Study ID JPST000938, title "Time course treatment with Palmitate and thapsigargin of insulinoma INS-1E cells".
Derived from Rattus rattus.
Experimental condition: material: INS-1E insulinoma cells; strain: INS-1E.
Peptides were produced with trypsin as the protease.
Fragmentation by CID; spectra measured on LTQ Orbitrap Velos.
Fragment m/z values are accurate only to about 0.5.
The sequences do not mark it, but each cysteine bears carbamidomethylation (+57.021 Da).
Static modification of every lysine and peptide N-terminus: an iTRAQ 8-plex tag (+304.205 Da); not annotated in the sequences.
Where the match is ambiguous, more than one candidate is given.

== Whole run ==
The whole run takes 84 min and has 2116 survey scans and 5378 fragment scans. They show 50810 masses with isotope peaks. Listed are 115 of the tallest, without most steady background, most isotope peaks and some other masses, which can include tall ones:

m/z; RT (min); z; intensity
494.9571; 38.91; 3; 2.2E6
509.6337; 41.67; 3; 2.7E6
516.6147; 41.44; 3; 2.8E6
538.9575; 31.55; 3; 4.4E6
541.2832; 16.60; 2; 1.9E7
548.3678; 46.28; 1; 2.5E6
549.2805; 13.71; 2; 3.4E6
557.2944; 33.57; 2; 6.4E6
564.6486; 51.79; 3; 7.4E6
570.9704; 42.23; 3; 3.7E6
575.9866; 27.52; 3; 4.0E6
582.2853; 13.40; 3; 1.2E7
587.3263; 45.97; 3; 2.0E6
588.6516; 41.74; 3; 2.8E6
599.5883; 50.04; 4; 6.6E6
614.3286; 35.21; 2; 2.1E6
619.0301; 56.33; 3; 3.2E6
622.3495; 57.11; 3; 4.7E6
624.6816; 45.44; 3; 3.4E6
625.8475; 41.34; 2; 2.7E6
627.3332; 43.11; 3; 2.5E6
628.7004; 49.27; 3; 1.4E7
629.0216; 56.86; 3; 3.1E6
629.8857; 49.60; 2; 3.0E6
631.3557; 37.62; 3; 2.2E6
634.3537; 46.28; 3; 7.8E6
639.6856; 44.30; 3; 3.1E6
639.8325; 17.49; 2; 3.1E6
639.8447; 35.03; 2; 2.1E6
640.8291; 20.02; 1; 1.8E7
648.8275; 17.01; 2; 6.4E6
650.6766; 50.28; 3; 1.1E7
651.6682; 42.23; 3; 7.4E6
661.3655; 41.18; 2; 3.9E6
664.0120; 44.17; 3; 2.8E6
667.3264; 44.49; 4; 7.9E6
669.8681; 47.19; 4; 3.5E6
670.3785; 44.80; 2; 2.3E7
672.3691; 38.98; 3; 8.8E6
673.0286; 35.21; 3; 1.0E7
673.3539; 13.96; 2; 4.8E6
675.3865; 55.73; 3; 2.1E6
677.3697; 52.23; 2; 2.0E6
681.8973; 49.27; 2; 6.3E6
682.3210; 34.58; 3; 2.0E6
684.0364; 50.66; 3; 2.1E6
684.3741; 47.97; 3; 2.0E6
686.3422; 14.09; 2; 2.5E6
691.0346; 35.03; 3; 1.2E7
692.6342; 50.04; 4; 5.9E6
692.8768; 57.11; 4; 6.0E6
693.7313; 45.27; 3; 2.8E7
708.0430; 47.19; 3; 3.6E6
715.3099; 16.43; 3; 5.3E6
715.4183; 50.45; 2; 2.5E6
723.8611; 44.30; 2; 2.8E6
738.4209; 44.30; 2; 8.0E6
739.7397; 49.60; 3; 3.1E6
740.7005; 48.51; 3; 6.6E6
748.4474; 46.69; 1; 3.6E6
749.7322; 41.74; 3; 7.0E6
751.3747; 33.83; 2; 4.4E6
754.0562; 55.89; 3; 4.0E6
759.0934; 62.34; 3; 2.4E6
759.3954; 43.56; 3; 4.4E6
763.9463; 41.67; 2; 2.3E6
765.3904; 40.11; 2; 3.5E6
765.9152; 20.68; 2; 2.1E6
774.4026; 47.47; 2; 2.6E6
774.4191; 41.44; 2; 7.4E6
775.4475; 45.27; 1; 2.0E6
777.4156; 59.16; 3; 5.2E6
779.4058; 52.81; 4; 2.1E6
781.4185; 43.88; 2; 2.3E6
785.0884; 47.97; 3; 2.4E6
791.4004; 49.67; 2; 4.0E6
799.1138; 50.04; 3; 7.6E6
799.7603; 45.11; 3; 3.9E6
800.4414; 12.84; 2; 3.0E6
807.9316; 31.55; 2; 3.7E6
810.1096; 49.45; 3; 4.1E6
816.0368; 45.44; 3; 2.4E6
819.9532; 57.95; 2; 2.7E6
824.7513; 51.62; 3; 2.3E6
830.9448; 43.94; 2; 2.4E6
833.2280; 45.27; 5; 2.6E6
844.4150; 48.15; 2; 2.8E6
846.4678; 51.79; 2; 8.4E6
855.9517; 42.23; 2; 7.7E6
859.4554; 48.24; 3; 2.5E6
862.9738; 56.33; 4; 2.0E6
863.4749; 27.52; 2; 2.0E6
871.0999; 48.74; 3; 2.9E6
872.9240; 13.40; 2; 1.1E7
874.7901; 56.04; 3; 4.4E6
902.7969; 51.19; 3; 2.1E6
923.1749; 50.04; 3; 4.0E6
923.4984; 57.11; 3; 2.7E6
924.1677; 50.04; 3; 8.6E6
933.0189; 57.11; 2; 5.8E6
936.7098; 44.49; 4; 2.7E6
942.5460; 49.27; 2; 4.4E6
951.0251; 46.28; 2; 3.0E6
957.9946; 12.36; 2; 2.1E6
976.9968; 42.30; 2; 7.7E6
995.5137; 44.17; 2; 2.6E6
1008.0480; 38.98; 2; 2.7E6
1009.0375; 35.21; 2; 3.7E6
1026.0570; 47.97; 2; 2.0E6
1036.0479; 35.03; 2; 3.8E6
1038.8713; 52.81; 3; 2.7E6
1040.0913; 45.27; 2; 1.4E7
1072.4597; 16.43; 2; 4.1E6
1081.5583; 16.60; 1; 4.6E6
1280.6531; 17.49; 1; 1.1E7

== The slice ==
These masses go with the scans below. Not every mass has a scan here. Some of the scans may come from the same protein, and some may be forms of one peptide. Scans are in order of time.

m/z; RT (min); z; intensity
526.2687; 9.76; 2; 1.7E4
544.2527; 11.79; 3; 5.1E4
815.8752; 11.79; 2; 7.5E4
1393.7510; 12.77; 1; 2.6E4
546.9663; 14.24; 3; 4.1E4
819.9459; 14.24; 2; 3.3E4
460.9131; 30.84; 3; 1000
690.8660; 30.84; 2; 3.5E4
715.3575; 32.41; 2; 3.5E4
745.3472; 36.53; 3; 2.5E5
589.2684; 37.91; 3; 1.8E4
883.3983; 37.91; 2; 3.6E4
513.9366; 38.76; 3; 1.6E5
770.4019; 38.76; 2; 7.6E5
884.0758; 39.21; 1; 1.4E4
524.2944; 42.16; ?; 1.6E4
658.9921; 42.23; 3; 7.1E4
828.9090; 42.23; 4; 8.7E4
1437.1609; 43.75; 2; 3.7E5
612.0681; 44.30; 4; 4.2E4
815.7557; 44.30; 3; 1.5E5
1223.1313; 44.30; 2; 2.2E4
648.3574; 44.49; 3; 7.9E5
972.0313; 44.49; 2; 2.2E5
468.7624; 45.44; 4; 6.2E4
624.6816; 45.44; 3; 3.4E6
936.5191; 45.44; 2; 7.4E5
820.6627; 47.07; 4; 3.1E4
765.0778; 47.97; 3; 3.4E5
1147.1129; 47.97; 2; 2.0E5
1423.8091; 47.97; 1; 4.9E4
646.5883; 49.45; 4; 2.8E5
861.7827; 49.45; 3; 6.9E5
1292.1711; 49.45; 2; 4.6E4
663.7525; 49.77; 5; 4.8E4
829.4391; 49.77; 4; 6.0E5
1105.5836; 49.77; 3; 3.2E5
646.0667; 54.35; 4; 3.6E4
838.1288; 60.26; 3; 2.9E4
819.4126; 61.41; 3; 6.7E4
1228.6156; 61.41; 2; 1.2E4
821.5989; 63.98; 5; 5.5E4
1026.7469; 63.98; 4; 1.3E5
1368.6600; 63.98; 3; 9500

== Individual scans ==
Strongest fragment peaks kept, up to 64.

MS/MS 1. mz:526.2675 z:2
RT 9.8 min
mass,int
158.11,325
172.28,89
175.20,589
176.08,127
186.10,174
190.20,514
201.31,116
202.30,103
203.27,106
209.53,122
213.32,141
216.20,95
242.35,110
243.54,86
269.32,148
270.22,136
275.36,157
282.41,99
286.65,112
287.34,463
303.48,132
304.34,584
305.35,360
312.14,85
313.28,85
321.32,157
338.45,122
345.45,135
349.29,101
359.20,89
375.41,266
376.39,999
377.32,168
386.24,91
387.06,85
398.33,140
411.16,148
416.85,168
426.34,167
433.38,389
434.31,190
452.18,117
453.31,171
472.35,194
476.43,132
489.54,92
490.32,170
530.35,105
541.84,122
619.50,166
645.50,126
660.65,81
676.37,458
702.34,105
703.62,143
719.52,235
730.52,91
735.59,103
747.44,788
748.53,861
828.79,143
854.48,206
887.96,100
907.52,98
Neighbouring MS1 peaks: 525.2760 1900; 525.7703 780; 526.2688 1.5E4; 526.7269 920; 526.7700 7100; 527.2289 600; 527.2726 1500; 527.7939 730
Fragment annotation:
175.20,y1+ +R
304.34,y2+ +E
676.37,y6+
376.39,b1+ +A
748.53,b5+
530.35,y4-H2O+
730.52,b5-H2O+
476.43,a3+
433.38,y3+ or b2+
619.50,b4+ or y5+
377.32,b1+ isotope
Top candidate: AGADEER
P(correct): 90%

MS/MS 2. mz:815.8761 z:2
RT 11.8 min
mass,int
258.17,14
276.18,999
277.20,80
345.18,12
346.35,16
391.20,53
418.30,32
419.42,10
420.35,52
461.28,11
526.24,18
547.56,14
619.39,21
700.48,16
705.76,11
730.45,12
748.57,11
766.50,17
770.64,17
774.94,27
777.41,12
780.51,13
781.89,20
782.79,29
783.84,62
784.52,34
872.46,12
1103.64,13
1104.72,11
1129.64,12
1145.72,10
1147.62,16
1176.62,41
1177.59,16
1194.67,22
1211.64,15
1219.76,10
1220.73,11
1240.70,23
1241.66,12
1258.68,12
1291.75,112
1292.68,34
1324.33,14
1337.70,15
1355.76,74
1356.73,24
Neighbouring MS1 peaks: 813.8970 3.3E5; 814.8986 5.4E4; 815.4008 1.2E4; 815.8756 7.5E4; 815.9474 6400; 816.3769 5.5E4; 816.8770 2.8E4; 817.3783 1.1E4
Fragment annotation:
276.18,y2+ +TR
391.20,y3+ +D
619.39,y5+ +LD
420.35,b1+ +D
1240.70,b7+
1355.76,b8+ +D
1194.67,y9-NH3+
1241.66,b7+ isotope
1356.73,b8+ isotope
Top candidate: DCM[+15.9949]RELDDTR
P(correct): 99%

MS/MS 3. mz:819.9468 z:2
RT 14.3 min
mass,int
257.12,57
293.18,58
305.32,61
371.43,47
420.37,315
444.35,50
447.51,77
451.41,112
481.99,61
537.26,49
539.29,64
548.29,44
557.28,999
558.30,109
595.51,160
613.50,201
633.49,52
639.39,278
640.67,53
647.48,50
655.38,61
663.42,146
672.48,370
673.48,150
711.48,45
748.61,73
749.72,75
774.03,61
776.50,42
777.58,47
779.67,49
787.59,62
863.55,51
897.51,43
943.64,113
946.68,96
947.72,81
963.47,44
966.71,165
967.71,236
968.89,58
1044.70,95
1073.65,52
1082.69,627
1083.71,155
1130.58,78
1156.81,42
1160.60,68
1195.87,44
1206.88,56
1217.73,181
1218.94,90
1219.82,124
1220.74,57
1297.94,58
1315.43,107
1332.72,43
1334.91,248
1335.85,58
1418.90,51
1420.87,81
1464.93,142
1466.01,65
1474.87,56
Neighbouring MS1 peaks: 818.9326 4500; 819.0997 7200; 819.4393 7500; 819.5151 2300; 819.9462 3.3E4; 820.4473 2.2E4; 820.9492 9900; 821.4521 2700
Fragment annotation:
444.35,y4+
557.28,y5+ +L
672.48,y6+ +D
787.59,y7+ +D
1219.82,y8+ +K
420.37,b1+ +D
967.71,b3+ +KD
1082.69,b4+ +D
1195.87,b5+ +L
1464.93,b8+ +GPD
655.38,y6-NH3+
558.30,y5+ isotope
673.48,y6+ isotope
968.89,b3+ isotope
1083.71,b4+ isotope
1220.74,y8+ isotope
1466.01,b8+ isotope
Top candidate: DKDDLGPDR
P(correct): 99%

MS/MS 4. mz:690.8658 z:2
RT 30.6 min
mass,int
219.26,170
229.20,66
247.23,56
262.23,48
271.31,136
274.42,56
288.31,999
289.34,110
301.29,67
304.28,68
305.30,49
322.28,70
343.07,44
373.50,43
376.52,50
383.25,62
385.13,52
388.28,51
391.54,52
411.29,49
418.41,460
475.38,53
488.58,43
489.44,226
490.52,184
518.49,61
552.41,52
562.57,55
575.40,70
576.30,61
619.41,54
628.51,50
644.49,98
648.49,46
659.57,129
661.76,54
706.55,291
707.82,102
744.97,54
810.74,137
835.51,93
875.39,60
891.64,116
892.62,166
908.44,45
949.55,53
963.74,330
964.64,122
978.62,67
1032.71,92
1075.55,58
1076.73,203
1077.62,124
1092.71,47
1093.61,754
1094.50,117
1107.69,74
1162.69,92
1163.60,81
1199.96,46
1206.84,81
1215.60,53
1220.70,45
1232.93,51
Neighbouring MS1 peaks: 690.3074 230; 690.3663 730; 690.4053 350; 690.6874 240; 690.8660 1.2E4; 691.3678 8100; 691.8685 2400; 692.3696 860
Fragment annotation:
288.31,y2+ +LR
619.41,y5+ +ESN[+0.9840]
706.55,y6+ +S
835.51,y7+ +E
892.62,y8+ +G
963.74,y9+ +A
418.41,b1+ +L
489.44,b2+ +A
891.64,b6+
978.62,b7+ +S
1093.61,b8+ +N[+0.9840]
1206.84,b9+ +L
271.31,y2-NH3+
1075.55,b8-H2O+
1076.73,b8-NH3+
518.49,a3+
964.64,y9+ isotope
1077.62,b8-NH3+ isotope
1094.50,b8+ isotope
Top candidate: LAGESESN[+0.9840]LR
P(correct): 99%

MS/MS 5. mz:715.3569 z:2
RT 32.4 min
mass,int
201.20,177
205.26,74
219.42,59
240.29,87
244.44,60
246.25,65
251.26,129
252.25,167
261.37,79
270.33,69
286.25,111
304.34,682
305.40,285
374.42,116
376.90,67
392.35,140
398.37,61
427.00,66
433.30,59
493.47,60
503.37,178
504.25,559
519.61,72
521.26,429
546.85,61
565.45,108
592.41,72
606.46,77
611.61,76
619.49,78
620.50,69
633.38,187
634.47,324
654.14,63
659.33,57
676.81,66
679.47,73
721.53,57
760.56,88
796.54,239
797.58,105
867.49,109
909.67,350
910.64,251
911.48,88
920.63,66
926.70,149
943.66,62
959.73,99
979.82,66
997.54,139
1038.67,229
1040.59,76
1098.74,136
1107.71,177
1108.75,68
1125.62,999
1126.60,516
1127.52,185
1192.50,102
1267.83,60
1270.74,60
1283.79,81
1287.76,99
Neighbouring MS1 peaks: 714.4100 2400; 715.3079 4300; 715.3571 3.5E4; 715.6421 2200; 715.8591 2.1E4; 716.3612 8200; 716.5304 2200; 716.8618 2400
Fragment annotation:
304.34,y2+ +ER
433.30,y3+ +E
504.25,y4+ +A
633.38,y5+ +E
796.54,y6+ +Y
909.67,y7+ +L
1038.67,y8+ +E
392.35,b1+ +S
521.26,b2+ +E
634.47,b3+ +L
926.70,b5+ +YE
997.54,b6+ +A
286.25,y2-H2O+
503.37,b2-H2O+
493.47,a2+
606.46,a3+
1098.74,a7+
910.64,y7+ isotope
Top candidate: SELYEAEER
P(correct): 99%

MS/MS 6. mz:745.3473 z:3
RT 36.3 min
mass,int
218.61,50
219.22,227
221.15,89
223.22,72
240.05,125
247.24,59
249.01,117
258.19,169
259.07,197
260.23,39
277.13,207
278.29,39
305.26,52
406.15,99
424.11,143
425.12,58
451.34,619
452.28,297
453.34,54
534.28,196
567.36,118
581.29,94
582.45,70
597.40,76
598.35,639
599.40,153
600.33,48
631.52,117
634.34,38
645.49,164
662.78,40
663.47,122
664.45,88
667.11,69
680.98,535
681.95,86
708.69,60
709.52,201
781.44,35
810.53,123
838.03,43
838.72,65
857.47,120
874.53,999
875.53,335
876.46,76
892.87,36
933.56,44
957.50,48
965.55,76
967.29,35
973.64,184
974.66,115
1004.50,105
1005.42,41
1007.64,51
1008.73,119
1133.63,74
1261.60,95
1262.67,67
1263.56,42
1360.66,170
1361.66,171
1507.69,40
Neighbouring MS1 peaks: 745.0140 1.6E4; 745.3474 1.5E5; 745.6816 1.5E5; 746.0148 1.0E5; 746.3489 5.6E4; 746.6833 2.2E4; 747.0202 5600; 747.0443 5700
Fragment annotation: no assignments
Top candidate: no confident match

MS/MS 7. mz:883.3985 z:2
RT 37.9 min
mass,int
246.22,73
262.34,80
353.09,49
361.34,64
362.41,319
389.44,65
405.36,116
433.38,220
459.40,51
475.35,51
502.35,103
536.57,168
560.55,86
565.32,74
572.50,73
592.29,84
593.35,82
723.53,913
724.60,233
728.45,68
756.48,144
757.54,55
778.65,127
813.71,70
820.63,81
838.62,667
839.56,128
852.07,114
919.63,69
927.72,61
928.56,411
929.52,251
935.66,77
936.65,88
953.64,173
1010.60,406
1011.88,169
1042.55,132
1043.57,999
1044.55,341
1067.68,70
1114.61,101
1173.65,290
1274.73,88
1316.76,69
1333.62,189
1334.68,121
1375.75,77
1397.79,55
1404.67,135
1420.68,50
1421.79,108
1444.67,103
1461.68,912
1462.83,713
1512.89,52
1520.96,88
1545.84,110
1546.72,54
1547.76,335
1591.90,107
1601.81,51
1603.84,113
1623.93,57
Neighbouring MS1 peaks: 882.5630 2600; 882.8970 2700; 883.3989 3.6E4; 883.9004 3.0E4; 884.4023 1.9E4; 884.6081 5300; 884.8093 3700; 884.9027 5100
Fragment annotation:
246.22,y2+ +AR
723.53,y6+
838.62,y7+ +D
953.64,y8+ +D
1010.60,y9+ +G
1173.65,y10+ +Y
1333.62,y11+ +C
1404.67,y12+ +A
362.41,b1+ +G
433.38,b2+ +A
756.48,b4+ +CY
813.71,b5+ +G
928.56,b6+ +D
1043.57,b7+ +D
1114.61,b8+ +A
1274.73,b9+ +C
1421.79,b10+ +F
1591.90,b12+ +VA
475.35,y4-NH3+
935.66,y8-H2O+
1316.76,y11-NH3+
405.36,a2+
565.32,a3+
728.45,a4+
724.60,y6+ isotope
757.54,b4+ isotope
839.56,y7+ isotope
929.52,b6+ isotope
1044.55,b7+ isotope
1334.68,y11+ isotope
Top candidate: GACYGDDACFVAR
P(correct): 99%

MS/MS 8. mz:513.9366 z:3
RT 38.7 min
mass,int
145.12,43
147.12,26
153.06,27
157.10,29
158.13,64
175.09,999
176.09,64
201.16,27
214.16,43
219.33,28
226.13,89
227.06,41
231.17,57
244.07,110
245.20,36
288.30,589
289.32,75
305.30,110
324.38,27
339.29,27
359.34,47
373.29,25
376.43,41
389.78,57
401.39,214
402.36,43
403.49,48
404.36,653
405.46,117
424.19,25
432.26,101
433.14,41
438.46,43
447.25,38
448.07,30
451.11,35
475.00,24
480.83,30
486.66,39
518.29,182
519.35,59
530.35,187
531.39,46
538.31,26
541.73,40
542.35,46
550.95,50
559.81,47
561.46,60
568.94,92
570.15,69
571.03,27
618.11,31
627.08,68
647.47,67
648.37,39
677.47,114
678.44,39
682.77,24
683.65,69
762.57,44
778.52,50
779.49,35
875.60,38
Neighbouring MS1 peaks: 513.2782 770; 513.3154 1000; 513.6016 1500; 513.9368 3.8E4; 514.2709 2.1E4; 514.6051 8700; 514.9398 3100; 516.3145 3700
Fragment annotation:
175.09,y1+ +R
288.30,y2+ +I
401.39,y3+ +L
530.35,y4+ +E
677.47,y5+ +M[+15.9949]
339.29,y5++
778.52,y6+ +T
389.78,y6++
568.94,y9++ +NED
404.36,b1+ +V
518.29,b2+ +N
647.47,b3+ +E
762.57,b4+ +D
432.26,b5++ +T
376.43,a1+
402.36,y3+ isotope
405.46,b1+ isotope
519.35,b2+ isotope
531.39,y4+ isotope
678.44,y5+ isotope
Top candidate: VNEDTM[+15.9949]ELIR
P(correct): 99%

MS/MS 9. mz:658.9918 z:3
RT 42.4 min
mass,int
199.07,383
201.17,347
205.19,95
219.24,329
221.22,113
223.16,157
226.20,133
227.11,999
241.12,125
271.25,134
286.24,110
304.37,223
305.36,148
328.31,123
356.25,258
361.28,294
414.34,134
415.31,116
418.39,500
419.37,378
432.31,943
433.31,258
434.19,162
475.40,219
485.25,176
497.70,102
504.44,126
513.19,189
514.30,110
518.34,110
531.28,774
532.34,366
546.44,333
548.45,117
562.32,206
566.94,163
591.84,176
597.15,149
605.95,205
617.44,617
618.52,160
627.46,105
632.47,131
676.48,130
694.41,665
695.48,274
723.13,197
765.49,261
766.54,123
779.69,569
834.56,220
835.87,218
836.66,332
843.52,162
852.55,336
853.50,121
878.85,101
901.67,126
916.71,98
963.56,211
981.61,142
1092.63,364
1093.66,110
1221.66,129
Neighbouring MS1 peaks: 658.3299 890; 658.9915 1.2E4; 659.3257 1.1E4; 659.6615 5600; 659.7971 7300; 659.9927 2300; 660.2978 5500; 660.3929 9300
Fragment annotation: no assignments
Top candidate: unknown

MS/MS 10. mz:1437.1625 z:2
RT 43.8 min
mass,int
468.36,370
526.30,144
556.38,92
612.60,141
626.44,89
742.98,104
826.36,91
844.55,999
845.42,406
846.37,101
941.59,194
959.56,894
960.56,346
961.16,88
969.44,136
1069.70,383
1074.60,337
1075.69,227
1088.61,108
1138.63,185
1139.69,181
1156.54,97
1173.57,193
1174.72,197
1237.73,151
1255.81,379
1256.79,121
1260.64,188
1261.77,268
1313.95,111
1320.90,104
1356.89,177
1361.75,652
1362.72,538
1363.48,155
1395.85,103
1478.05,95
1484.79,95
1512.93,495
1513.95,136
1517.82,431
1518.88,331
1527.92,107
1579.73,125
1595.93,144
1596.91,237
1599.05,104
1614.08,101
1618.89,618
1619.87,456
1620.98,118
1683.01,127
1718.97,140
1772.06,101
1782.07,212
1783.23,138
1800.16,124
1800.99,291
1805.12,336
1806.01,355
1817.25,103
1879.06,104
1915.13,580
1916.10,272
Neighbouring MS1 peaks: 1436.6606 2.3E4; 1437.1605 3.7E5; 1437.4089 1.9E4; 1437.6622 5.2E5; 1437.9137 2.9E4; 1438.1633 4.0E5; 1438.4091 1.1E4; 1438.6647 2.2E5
Fragment annotation: no assignments
Top candidate: no reliable match

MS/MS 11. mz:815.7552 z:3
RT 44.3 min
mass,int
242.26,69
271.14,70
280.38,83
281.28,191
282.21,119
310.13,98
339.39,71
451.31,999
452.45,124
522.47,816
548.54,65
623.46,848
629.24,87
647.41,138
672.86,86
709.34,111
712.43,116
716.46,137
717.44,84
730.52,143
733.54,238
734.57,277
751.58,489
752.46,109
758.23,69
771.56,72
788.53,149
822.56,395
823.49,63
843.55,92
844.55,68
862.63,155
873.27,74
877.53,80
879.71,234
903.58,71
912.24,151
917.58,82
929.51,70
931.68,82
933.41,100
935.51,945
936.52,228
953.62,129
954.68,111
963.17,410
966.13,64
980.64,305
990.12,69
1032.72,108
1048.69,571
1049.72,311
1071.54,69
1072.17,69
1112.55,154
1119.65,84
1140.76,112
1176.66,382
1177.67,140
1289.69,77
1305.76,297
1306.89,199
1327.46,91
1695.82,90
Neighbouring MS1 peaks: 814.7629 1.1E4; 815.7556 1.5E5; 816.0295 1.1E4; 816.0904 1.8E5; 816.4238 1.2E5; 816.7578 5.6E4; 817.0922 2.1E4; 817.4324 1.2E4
Fragment annotation:
451.31,y1+ +K
522.47,y2+ +A
623.46,y3+ +T
751.58,y4+ +Q
879.71,y5+ +Q
980.64,y6+ +T
1140.76,y7+ +C
933.41,y13++
709.34,b3+ +DCE
822.56,b4+ +L
935.51,b5+ +L
1048.69,b6+ +L
1176.66,b7+ +Q
1305.76,b8+ +E
912.24,b12++
734.57,y4-NH3+
862.63,y5-NH3+
917.58,b5-H2O+
953.62,b13-H2O++
733.54,b9++ or y4-H2O+
452.45,y1+ isotope
752.46,y4+ isotope
823.49,b4+ isotope
936.52,b5+ isotope
1049.72,b6+ isotope
1177.67,b7+ isotope
1306.89,b8+ isotope
Top candidate: DCELLLQECTQQTAK
P(correct): 99%

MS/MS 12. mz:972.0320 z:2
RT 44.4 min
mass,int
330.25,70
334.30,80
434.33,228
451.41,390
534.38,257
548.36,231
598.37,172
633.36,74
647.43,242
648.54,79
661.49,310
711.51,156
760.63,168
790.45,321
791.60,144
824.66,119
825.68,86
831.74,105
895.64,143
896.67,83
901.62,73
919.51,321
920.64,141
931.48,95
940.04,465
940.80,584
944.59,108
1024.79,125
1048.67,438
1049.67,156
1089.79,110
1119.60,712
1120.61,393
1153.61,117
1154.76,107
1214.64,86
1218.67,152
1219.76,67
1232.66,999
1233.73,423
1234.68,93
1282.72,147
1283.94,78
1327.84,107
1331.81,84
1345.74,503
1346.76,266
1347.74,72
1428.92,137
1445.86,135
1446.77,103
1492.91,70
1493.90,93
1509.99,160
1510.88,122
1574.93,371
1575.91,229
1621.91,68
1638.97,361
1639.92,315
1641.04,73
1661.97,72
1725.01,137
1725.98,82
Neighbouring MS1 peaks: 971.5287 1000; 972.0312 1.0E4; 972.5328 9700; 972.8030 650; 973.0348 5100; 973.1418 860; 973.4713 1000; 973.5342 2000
Fragment annotation:
451.41,y1+ +K
598.37,y2+ +M[+15.9949]
711.51,y3+ +I
824.66,y4+ +I
895.64,y5+ +A
1024.79,y6+ +E
1153.61,y7+ +E
1282.72,y8+ +E
1509.99,y10+ +NL
434.33,b1+ +E
548.36,b2+ +N
661.49,b3+ +L
790.45,b4+ +E
919.51,b5+ +E
1048.67,b6+ +E
1119.60,b7+ +A
1232.66,b8+ +I
1345.74,b9+ +I
901.62,b5-H2O+
1214.64,b8-H2O+
1327.84,b9-H2O+
791.60,b4+ isotope
896.67,y5+ isotope
920.64,b5+ isotope
1049.67,b6+ isotope
1120.61,b7+ isotope
1154.76,y7+ isotope
1233.73,b8+ isotope
1346.76,b9+ isotope
1510.88,y10+ isotope
Top candidate: ENLEEEAIIM[+15.9949]K
P(correct): 99%

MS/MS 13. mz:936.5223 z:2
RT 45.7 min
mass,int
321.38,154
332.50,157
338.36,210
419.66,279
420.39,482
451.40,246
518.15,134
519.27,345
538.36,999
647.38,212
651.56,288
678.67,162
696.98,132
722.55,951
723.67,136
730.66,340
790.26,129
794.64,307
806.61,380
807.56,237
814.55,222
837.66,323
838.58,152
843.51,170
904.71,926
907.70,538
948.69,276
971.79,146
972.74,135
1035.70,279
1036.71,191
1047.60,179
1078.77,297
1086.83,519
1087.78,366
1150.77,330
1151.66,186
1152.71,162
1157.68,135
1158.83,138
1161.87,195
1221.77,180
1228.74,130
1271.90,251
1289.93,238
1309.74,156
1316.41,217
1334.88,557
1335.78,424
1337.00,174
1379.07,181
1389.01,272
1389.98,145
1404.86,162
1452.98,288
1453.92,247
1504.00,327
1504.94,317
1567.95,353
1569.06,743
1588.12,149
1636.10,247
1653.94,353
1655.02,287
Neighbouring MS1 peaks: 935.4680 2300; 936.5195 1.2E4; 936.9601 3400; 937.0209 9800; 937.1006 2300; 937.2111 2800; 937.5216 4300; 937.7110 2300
Fragment annotation:
451.40,y1+ +K
538.36,y2+ +S
651.56,y3+ +I
722.55,y4+ +A
837.66,y5+ +D
419.66,y5++
1078.77,y7+ +LQ
1452.98,y10+ +VQM[+15.9949]
420.39,b1+ +D
647.38,b3+ +VQ
794.64,b4+ +M[+15.9949]
907.70,b5+ +L
1035.70,b6+ +Q
1150.77,b7+ +D
1221.77,b8+ +A
1334.88,b9+ +I
948.69,y6-NH3+
1404.86,b10-NH3+
723.67,y4+ isotope
838.58,y5+ isotope
1036.71,b6+ isotope
1151.66,b7+ isotope
1335.78,b9+ isotope
1453.92,y10+ isotope
Top candidate: DVQM[+15.9949]LQDAISK
P(correct): 99%

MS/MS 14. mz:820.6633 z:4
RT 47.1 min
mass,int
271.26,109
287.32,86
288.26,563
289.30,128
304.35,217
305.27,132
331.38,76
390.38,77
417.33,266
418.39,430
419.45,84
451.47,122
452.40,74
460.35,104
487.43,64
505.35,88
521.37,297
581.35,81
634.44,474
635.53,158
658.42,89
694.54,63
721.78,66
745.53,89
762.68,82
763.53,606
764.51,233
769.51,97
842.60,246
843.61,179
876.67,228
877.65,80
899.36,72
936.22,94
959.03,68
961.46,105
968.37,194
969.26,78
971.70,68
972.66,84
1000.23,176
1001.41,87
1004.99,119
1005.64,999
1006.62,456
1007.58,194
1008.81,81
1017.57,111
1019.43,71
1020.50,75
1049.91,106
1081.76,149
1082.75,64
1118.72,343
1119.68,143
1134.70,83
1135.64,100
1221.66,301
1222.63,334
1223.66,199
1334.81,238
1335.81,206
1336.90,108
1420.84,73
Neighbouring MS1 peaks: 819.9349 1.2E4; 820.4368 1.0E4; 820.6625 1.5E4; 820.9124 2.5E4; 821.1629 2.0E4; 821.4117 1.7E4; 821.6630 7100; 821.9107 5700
Fragment annotation:
331.38,y2+ +RR
460.35,y3+ +E
288.26,y4++ +D
971.70,y13++
1000.23,y14++ +G
1081.76,y15++ +Y
721.78,y15+++
959.03,y21+++
521.37,b2+ +TD
634.44,b3+ +I
763.53,b4+ +E
876.67,b5+ +L
1005.64,b6+ +E
1118.72,b7+ +I
1222.63,b16++
745.53,b4-H2O+
635.53,b3+ isotope
764.51,b4+ isotope
877.65,b5+ isotope
1006.62,b6+ isotope
1119.68,b7+ isotope
Top candidate: TDIELEIYGM[+15.9949]EGIPEKDM[+15.9949]DERR
P(correct): 99%

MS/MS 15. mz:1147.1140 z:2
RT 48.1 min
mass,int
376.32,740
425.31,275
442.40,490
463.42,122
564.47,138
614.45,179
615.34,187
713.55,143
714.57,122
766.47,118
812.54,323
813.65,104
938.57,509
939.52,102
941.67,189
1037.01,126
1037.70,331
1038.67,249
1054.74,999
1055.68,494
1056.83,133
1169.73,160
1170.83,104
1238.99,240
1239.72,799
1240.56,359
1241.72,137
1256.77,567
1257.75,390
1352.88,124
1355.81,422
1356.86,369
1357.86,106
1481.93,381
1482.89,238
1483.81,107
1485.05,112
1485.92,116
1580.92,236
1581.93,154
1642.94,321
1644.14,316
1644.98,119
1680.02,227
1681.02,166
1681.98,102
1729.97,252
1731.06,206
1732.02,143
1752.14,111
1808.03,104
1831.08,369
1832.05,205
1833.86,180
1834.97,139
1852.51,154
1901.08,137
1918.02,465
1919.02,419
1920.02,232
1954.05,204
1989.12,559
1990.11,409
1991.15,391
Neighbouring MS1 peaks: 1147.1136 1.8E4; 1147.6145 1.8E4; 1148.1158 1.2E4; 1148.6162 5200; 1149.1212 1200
Fragment annotation:
442.40,y4+
614.45,y6+ +AT
713.55,y7+ +V
812.54,y8+ +V
941.67,y9+ +E
1054.74,y10+ +L
1169.73,y11+ +D
1256.77,y12+ +S
1355.81,y13+ +V
1485.05,y14+ +E
1642.94,y16+ +GT
1729.97,y17+ +S
1831.08,y18+ +T
1918.02,y19+ +S
376.32,b1+ +A
463.42,b2+ +S
564.47,b3+ +T
938.57,b7+
1037.70,b8+ +V
1239.72,b10+ +SD
1352.88,b11+ +L
1481.93,b12+ +E
1580.92,b13+ +V
1680.02,b14+ +V
425.31,y4-NH3+
1901.08,y19-NH3+
813.65,y8+ isotope
939.52,b7+ isotope
1038.67,b8+ isotope
1055.68,y10+ isotope
1170.83,y11+ isotope
1240.56,b10+ isotope
1257.75,y12+ isotope
1356.86,y13+ isotope
1482.89,b12+ isotope
1485.92,y14+ isotope
1581.93,b13+ isotope
1644.14,y16+ isotope
1681.02,b14+ isotope
1731.06,y17+ isotope
1832.05,y18+ isotope
1919.02,y19+ isotope
Top candidate: ASTSGTEVSDLEVVATPVAR
P(correct): 99%

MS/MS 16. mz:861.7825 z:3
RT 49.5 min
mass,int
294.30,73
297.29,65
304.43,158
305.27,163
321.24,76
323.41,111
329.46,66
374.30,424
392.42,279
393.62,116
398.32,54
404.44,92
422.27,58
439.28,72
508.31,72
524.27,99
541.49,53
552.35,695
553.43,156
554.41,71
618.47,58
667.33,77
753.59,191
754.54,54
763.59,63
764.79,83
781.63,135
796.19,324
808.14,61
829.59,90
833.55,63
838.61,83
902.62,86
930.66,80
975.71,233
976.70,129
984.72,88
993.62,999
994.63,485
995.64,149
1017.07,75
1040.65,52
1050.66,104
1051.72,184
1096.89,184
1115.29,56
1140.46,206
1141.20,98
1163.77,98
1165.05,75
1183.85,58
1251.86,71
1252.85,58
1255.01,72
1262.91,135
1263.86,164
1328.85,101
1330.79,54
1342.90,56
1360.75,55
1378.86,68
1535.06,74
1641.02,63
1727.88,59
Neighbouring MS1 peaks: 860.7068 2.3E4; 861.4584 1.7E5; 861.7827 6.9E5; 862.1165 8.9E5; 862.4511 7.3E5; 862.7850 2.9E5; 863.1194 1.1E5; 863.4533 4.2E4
Fragment annotation:
439.28,y3+ +TYR
552.35,y4+ +I
838.61,y7+ +GND
1163.77,y10+ +IVI
1262.91,y11+ +V
796.19,y14++ +GRD
1096.89,y19++
392.42,b1+ +S
618.47,b3+ +PE
993.62,b6+ +YPD
321.24,y2-NH3+
422.27,y3-NH3+
975.71,b6-H2O+
808.14,b12-H2O++
753.59,a4+
781.63,b4+ or y6+
1050.66,y9+ or b7+
553.43,y4+ isotope
976.70,b6-H2O+ isotope
994.63,b6+ isotope
Top candidate: SPEYPDGRDVIVIGNDITYR
P(correct): 99%

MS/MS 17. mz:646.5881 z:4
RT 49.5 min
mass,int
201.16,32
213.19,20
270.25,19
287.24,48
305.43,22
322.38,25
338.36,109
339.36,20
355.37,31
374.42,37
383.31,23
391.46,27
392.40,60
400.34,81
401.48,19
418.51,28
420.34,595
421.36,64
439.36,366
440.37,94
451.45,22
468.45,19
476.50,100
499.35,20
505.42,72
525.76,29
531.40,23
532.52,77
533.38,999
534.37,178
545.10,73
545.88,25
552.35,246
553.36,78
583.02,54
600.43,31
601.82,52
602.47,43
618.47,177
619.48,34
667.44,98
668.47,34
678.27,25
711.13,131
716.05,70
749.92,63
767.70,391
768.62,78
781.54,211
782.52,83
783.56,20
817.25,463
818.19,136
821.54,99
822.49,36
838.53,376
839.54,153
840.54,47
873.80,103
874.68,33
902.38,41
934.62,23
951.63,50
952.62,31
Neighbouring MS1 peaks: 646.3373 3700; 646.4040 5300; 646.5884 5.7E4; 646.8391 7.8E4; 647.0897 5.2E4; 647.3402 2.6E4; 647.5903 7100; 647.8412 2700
Same neutral mass as scan 16, in a different charge state and at about the same time. Recurring here: scan 16's b1+, b3+, y3+, y4+ and y7+.
Fragment annotation:
338.36,y2+ +YR
439.36,y3+ +T
552.35,y4+ +I
667.44,y5+ +D
838.53,y7+ +GN
951.63,y8+ +I
476.50,y8++
392.40,b1+ +S
618.47,b3+ +PE
711.13,b10++
817.25,b12++ +IV
873.80,b13++ +I
821.54,y7-NH3+
934.62,y8-NH3+
600.43,b3-H2O+
767.70,y13++ or b11++
781.54,y6+ or b4+
440.37,y3+ isotope
553.36,y4+ isotope
619.48,b3+ isotope
668.47,y5+ isotope
822.49,y7-NH3+ isotope
839.54,y7+ isotope
952.62,y8+ isotope
Top candidate: SPEYPDGRDVIVIGNDITYR
P(correct): 99%

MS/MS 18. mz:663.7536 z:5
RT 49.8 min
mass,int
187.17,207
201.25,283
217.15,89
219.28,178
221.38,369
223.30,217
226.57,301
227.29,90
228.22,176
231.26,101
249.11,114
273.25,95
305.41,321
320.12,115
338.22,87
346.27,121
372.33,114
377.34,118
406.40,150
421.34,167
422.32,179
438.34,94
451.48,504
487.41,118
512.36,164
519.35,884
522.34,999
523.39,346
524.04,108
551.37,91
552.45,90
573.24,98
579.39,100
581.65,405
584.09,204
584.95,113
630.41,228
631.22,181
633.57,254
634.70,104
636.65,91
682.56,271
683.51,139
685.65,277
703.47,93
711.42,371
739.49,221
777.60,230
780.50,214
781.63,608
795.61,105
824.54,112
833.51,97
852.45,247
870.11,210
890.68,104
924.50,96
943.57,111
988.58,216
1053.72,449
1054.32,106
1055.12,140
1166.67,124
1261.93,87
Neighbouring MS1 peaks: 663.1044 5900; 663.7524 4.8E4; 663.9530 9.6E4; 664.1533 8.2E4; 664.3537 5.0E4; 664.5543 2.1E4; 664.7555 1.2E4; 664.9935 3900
Fragment annotation:
451.48,y1+ +K
226.57,y1++
522.34,y2+ +A
780.50,y4+ +EE
581.65,y9++
406.40,b1+ +T
519.35,b2+ +I
682.56,b3+ +Y
781.63,b4+ +V
1053.72,b7+ +SGQ
1166.67,b8+ +I
633.57,y3-H2O+
833.51,y5-H2O+
870.11,b14-H2O++
523.39,y2+ isotope
634.70,y3-H2O+ isotope
683.51,b3+ isotope
Top candidate: TIYVSGQIGM[+15.9949]DPSSGQLVPGGVAEEAK
P(correct): 90%

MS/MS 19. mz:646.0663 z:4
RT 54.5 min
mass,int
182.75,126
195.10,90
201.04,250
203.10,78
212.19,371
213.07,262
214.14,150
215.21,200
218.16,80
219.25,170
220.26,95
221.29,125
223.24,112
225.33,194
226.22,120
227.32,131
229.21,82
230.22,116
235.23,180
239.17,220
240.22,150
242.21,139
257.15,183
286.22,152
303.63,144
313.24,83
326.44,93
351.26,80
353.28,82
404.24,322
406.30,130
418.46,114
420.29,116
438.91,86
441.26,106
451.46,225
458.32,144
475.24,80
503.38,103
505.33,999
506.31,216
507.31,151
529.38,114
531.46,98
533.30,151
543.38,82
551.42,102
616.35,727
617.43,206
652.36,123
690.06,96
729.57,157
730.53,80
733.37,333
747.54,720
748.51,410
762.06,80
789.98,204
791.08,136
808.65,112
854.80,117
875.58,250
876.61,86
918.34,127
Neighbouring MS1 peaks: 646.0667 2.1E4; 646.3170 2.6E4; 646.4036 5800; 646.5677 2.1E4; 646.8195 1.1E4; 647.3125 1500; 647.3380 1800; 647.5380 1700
Fragment annotation: no assignments
Top candidate: unidentified

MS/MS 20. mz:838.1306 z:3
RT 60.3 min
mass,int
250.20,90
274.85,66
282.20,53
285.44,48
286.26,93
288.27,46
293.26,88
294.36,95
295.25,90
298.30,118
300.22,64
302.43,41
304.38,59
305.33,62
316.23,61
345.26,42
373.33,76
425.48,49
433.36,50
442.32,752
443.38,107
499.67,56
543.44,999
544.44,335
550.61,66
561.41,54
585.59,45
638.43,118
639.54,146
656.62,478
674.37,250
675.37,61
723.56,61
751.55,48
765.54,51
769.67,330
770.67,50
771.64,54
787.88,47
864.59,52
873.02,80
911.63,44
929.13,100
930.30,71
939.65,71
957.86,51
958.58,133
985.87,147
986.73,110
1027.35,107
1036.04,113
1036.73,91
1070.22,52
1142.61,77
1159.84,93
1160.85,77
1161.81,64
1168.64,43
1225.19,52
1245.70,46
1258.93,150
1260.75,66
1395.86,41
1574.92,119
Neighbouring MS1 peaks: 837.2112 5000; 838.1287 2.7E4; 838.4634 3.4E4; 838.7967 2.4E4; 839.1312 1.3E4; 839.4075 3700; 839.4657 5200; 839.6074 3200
Fragment annotation:
345.26,y3+ +LGR
442.32,y4+ +P
543.44,y5+ +T
656.62,y6+ +L
769.67,y7+ +I
939.65,y9+ +GL
433.36,b1+ +Q
561.41,b2+ +Q
674.37,b3+ +L
771.64,b4+ +P
1159.84,b7+ +DCI
1258.93,b8+ +V
929.13,b14++
985.87,b15++ +L
1036.04,b16++ +T
425.48,y4-NH3+
638.43,y6-H2O+
639.54,y6-NH3+
751.55,y7-H2O+
1027.35,b16-H2O++
443.38,y4+ isotope
544.44,y5+ isotope
675.37,b3+ isotope
770.67,y7+ isotope
Top candidate: QQLPDCIVGEEGLILTPLGR
P(correct): 99%

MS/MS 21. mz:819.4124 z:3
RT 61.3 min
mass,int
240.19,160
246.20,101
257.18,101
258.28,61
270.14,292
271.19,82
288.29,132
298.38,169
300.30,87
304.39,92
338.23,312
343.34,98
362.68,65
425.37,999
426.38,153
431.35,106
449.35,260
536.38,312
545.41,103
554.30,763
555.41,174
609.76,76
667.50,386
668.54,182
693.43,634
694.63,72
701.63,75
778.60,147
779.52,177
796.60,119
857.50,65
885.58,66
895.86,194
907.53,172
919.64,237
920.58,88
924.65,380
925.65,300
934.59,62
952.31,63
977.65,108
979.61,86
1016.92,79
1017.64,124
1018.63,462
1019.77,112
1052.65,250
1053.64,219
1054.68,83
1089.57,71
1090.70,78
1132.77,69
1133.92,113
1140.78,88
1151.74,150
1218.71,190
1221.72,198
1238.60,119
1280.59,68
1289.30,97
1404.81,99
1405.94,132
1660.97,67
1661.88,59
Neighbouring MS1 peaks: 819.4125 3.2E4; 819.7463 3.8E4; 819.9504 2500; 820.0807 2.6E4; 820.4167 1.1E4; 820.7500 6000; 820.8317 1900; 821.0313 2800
Fragment annotation:
338.23,y2+ +YR
425.37,y3+ +S
554.30,y4+ +E
667.50,y5+ +L
796.60,y6+ +E
924.65,y7+ +Q
1052.65,y8+ +Q
1151.74,y9+ +V
1238.60,y10+ +S
449.35,b2+ +GS
693.43,b4+ +PF
919.64,b6+ +PE
1018.63,b7+ +V
1089.57,b8+ +A
545.41,b8++
1218.71,b9+ +E
609.76,b9++
1404.81,b11+ +SV
1660.97,b13+ +QQ
895.86,b14++ +E
952.31,b15++ +L
1016.92,b16++ +E
778.60,y6-H2O+
779.52,y6-NH3+
907.53,y7-NH3+
1221.72,y10-NH3+
431.35,b2-H2O+
1132.77,b18-H2O++
426.38,y3+ isotope
555.41,y4+ isotope
668.54,y5+ isotope
920.58,b6+ isotope
1019.77,b7+ isotope
1661.88,b13+ isotope
Top candidate: GSPFPEVAESVQQELESYR
P(correct): 99%

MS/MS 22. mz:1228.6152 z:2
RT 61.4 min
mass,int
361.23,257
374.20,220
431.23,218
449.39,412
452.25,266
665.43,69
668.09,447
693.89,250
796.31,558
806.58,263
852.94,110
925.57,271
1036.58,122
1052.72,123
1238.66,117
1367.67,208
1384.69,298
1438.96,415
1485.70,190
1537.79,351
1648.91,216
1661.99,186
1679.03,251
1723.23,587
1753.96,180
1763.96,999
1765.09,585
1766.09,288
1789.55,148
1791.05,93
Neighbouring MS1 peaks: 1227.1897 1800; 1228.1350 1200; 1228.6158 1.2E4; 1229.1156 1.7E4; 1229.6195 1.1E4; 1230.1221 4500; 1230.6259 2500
Same neutral mass as scan 21, in a different charge state and at about the same time. Shared peaks include scan 21's b2+, y6+, y8+ and y10+.
Fragment annotation:
796.31,y6+
1052.72,y8+ +QQ
1238.66,y10+ +SV
1367.67,y11+ +E
1438.96,y12+ +A
1537.79,y13+ +V
1763.96,y15+ +PE
449.39,b2+ +GS
1648.91,y14-H2O+
431.23,b2-H2O+
665.43,a4+
1765.09,y15+ isotope
Top candidate: GSPFPEVAESVQQELESYR
P(correct): 99%

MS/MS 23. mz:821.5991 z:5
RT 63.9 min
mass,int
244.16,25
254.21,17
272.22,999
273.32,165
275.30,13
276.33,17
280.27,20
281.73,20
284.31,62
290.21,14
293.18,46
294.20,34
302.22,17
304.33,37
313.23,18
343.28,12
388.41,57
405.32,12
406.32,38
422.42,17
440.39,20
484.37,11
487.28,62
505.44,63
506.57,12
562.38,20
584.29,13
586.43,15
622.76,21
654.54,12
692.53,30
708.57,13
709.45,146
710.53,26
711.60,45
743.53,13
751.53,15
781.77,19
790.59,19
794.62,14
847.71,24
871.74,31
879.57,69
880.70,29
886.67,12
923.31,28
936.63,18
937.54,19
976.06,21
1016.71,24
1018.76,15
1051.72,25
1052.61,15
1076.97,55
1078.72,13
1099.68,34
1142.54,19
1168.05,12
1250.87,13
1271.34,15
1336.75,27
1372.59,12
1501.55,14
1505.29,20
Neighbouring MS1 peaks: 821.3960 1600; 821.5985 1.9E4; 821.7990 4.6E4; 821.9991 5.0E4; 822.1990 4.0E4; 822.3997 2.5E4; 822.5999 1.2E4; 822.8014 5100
Fragment annotation:
272.22,y2+ +PR
304.33,y5++ +GYD
1099.68,y28+++
406.32,b1+ +T
505.44,b2+ +V
709.45,b4+ +GM[+15.9949]
879.57,b6+ +VA
1051.72,b8+ +GD
506.57,b2+ isotope
710.53,b4+ isotope
880.70,b6+ isotope
1052.61,b8+ isotope
Top candidate: TVGM[+15.9949]VAGDEETYEVFAELFDPVIQERHNGYDPR
P(correct): 90%

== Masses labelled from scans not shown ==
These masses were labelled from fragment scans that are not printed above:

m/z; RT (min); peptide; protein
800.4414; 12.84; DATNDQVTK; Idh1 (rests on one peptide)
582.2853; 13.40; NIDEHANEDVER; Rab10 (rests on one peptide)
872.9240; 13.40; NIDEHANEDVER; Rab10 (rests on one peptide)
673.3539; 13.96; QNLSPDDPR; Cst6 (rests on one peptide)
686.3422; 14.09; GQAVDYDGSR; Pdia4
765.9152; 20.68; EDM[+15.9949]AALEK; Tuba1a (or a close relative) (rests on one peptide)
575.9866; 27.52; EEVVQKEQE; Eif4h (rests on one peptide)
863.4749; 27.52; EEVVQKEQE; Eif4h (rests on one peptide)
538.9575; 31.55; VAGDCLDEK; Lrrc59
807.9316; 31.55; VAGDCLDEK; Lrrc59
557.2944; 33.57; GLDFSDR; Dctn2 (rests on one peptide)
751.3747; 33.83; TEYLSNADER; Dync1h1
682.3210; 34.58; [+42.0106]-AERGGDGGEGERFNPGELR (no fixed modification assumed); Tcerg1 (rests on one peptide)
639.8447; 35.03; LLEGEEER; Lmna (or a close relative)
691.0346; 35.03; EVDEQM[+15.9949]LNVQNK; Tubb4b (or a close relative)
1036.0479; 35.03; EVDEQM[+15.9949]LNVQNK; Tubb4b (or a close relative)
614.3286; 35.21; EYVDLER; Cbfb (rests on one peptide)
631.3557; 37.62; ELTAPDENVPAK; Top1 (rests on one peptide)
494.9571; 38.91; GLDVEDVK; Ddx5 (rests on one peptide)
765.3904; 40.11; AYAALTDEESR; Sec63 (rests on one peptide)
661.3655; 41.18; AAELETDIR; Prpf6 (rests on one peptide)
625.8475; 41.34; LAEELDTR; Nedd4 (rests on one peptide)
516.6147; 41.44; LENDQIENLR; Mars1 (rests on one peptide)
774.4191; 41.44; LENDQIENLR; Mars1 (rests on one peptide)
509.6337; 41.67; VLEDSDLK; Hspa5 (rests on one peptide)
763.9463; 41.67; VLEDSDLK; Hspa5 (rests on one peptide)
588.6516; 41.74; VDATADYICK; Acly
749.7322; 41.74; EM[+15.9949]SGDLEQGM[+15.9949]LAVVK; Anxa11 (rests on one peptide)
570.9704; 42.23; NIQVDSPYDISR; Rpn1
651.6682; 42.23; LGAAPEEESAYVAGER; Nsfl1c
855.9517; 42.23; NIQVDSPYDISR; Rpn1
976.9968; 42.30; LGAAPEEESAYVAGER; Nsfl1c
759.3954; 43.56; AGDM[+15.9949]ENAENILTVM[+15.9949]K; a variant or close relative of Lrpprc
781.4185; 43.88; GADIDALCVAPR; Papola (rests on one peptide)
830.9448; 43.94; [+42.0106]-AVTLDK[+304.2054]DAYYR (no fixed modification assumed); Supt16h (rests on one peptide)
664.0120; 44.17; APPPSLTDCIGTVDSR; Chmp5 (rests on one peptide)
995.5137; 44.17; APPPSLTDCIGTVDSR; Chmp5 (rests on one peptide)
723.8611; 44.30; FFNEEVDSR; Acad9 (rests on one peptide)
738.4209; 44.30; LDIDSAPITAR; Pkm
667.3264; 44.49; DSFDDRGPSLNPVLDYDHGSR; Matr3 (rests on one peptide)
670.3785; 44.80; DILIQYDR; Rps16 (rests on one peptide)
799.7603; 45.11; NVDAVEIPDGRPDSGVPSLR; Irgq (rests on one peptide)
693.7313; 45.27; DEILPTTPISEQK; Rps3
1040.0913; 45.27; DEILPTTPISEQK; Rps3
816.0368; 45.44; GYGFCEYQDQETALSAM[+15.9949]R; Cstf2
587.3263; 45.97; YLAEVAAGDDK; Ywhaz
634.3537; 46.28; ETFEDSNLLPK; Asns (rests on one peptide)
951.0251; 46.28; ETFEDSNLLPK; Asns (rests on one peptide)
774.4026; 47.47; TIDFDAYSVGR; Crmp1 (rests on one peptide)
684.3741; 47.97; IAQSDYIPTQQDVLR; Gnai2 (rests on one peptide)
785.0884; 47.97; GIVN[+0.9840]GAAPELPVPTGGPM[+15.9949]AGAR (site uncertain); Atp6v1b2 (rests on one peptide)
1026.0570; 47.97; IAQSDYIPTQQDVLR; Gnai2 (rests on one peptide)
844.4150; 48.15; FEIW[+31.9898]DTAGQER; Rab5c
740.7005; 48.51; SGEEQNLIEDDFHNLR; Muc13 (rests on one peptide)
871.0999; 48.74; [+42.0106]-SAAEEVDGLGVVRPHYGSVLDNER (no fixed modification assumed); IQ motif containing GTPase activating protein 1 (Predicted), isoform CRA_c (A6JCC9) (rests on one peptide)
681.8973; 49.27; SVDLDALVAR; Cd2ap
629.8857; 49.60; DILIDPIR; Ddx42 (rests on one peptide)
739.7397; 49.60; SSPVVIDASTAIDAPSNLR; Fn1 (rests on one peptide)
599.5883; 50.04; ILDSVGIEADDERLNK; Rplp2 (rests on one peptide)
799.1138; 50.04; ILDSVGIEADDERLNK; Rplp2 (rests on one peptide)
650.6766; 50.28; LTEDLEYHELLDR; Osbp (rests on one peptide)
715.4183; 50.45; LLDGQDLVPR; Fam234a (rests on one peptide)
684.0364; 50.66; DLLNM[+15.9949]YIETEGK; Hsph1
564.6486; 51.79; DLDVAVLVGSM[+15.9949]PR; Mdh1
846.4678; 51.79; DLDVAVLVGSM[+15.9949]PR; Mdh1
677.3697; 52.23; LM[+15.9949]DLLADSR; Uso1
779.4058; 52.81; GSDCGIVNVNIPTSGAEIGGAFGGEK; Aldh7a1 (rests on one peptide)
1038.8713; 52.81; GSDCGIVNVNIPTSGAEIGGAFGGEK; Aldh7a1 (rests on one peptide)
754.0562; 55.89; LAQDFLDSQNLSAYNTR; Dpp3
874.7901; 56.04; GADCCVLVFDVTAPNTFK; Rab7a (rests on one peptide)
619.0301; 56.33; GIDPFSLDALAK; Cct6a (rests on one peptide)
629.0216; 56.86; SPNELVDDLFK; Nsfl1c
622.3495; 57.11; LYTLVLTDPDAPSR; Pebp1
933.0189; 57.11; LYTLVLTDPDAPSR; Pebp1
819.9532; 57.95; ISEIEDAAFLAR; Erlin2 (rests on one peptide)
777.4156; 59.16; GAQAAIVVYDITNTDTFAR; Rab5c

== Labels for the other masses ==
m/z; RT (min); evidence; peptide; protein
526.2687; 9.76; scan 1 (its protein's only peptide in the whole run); AGADEER; Cct2 (rests on one peptide)
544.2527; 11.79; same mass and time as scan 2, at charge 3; DCM[+15.9949]RELDDTR; a variant or close relative of Myh9
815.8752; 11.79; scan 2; DCM[+15.9949]RELDDTR; a variant or close relative of Myh9
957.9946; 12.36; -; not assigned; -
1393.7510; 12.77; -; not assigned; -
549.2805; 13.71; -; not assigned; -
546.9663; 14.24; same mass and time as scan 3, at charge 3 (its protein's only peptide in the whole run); DKDDLGPDR; Gapvd1 (rests on one peptide)
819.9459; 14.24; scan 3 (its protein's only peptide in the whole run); DKDDLGPDR; Gapvd1 (rests on one peptide)
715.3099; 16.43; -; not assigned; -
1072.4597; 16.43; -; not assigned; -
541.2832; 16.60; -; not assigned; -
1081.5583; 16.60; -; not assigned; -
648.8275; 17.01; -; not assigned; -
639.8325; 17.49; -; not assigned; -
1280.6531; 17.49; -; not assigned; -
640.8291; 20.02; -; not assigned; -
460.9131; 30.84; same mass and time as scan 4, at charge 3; LAGESESN[+0.9840]LR; Vcp
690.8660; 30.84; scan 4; LAGESESN[+0.9840]LR; Vcp
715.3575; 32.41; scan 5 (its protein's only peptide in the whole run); SELYEAEER; Pdcd7 (rests on one peptide)
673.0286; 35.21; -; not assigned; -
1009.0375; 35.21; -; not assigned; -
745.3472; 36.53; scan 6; not assigned; -
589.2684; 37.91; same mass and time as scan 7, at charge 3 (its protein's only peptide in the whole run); GACYGDDACFVAR; Pptc7 (rests on one peptide)
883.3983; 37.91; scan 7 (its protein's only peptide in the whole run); GACYGDDACFVAR; Pptc7 (rests on one peptide)
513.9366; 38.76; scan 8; VNEDTM[+15.9949]ELIR; Slc27a4
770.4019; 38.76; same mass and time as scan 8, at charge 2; VNEDTM[+15.9949]ELIR; Slc27a4
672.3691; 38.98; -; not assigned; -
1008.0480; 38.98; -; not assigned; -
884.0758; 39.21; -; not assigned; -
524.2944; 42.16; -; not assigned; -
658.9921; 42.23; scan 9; not assigned; -
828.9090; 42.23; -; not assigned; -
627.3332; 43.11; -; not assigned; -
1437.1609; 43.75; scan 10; not assigned; -
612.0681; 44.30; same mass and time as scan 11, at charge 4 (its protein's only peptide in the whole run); DCELLLQECTQQTAK; Sec14l2 (rests on one peptide)
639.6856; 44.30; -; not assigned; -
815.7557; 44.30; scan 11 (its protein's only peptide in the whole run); DCELLLQECTQQTAK; Sec14l2 (rests on one peptide)
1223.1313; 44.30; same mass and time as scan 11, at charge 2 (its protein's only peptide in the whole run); DCELLLQECTQQTAK; Sec14l2 (rests on one peptide)
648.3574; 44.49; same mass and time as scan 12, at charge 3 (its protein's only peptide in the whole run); ENLEEEAIIM[+15.9949]K; Yjefn3 (rests on one peptide)
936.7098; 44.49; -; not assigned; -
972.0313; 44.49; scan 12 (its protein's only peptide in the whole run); ENLEEEAIIM[+15.9949]K; Yjefn3 (rests on one peptide)
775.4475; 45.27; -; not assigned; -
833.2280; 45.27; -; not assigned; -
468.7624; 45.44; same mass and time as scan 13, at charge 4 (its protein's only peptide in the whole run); DVQM[+15.9949]LQDAISK; Cdc37 (rests on one peptide)
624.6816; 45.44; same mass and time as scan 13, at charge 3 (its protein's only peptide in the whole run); DVQM[+15.9949]LQDAISK; Cdc37 (rests on one peptide)
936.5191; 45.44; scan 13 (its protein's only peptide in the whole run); DVQM[+15.9949]LQDAISK; Cdc37 (rests on one peptide)
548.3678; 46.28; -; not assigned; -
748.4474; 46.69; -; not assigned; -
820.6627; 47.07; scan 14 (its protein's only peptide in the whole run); TDIELEIYGM[+15.9949]EGIPEKDM[+15.9949]DERR; Zfp207 (rests on one peptide)
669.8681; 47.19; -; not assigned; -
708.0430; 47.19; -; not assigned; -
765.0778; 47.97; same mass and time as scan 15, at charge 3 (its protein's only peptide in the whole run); ASTSGTEVSDLEVVATPVAR; Mrps30 (rests on one peptide)
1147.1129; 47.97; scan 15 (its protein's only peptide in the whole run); ASTSGTEVSDLEVVATPVAR; Mrps30 (rests on one peptide)
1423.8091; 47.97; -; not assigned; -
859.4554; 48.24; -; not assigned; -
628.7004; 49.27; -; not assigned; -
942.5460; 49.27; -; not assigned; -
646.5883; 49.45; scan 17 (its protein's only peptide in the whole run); SPEYPDGRDVIVIGNDITYR; Acaca (rests on one peptide)
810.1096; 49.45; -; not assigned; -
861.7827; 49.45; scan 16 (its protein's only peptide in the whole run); SPEYPDGRDVIVIGNDITYR; Acaca (rests on one peptide)
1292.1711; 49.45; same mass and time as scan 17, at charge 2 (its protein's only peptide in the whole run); SPEYPDGRDVIVIGNDITYR; Acaca (rests on one peptide)
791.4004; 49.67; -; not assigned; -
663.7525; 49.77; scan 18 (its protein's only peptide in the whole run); TIYVSGQIGM[+15.9949]DPSSGQLVPGGVAEEAK; Rida (rests on one peptide)
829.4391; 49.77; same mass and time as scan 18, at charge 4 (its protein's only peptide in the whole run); TIYVSGQIGM[+15.9949]DPSSGQLVPGGVAEEAK; Rida (rests on one peptide)
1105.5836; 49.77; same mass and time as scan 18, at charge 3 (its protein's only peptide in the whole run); TIYVSGQIGM[+15.9949]DPSSGQLVPGGVAEEAK; Rida (rests on one peptide)
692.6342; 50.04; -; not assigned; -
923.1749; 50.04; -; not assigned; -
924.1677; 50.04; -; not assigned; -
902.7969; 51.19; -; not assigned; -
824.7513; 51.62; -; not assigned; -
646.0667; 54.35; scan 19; not assigned; -
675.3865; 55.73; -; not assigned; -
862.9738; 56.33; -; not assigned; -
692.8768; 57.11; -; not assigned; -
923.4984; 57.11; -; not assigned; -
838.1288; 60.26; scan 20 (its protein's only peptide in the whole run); QQLPDCIVGEEGLILTPLGR; Smpd4 (rests on one peptide)
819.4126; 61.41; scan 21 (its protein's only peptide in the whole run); GSPFPEVAESVQQELESYR; Scfd1 (rests on one peptide)
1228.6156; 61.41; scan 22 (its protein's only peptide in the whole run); GSPFPEVAESVQQELESYR; Scfd1 (rests on one peptide)
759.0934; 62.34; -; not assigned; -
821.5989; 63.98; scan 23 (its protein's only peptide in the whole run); TVGM[+15.9949]VAGDEETYEVFAELFDPVIQERHNGYDPR; Ckmt1 (rests on one peptide)
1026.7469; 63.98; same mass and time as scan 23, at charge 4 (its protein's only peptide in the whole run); TVGM[+15.9949]VAGDEETYEVFAELFDPVIQERHNGYDPR; Ckmt1 (rests on one peptide)
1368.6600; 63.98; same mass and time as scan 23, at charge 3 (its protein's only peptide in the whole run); TVGM[+15.9949]VAGDEETYEVFAELFDPVIQERHNGYDPR; Ckmt1 (rests on one peptide)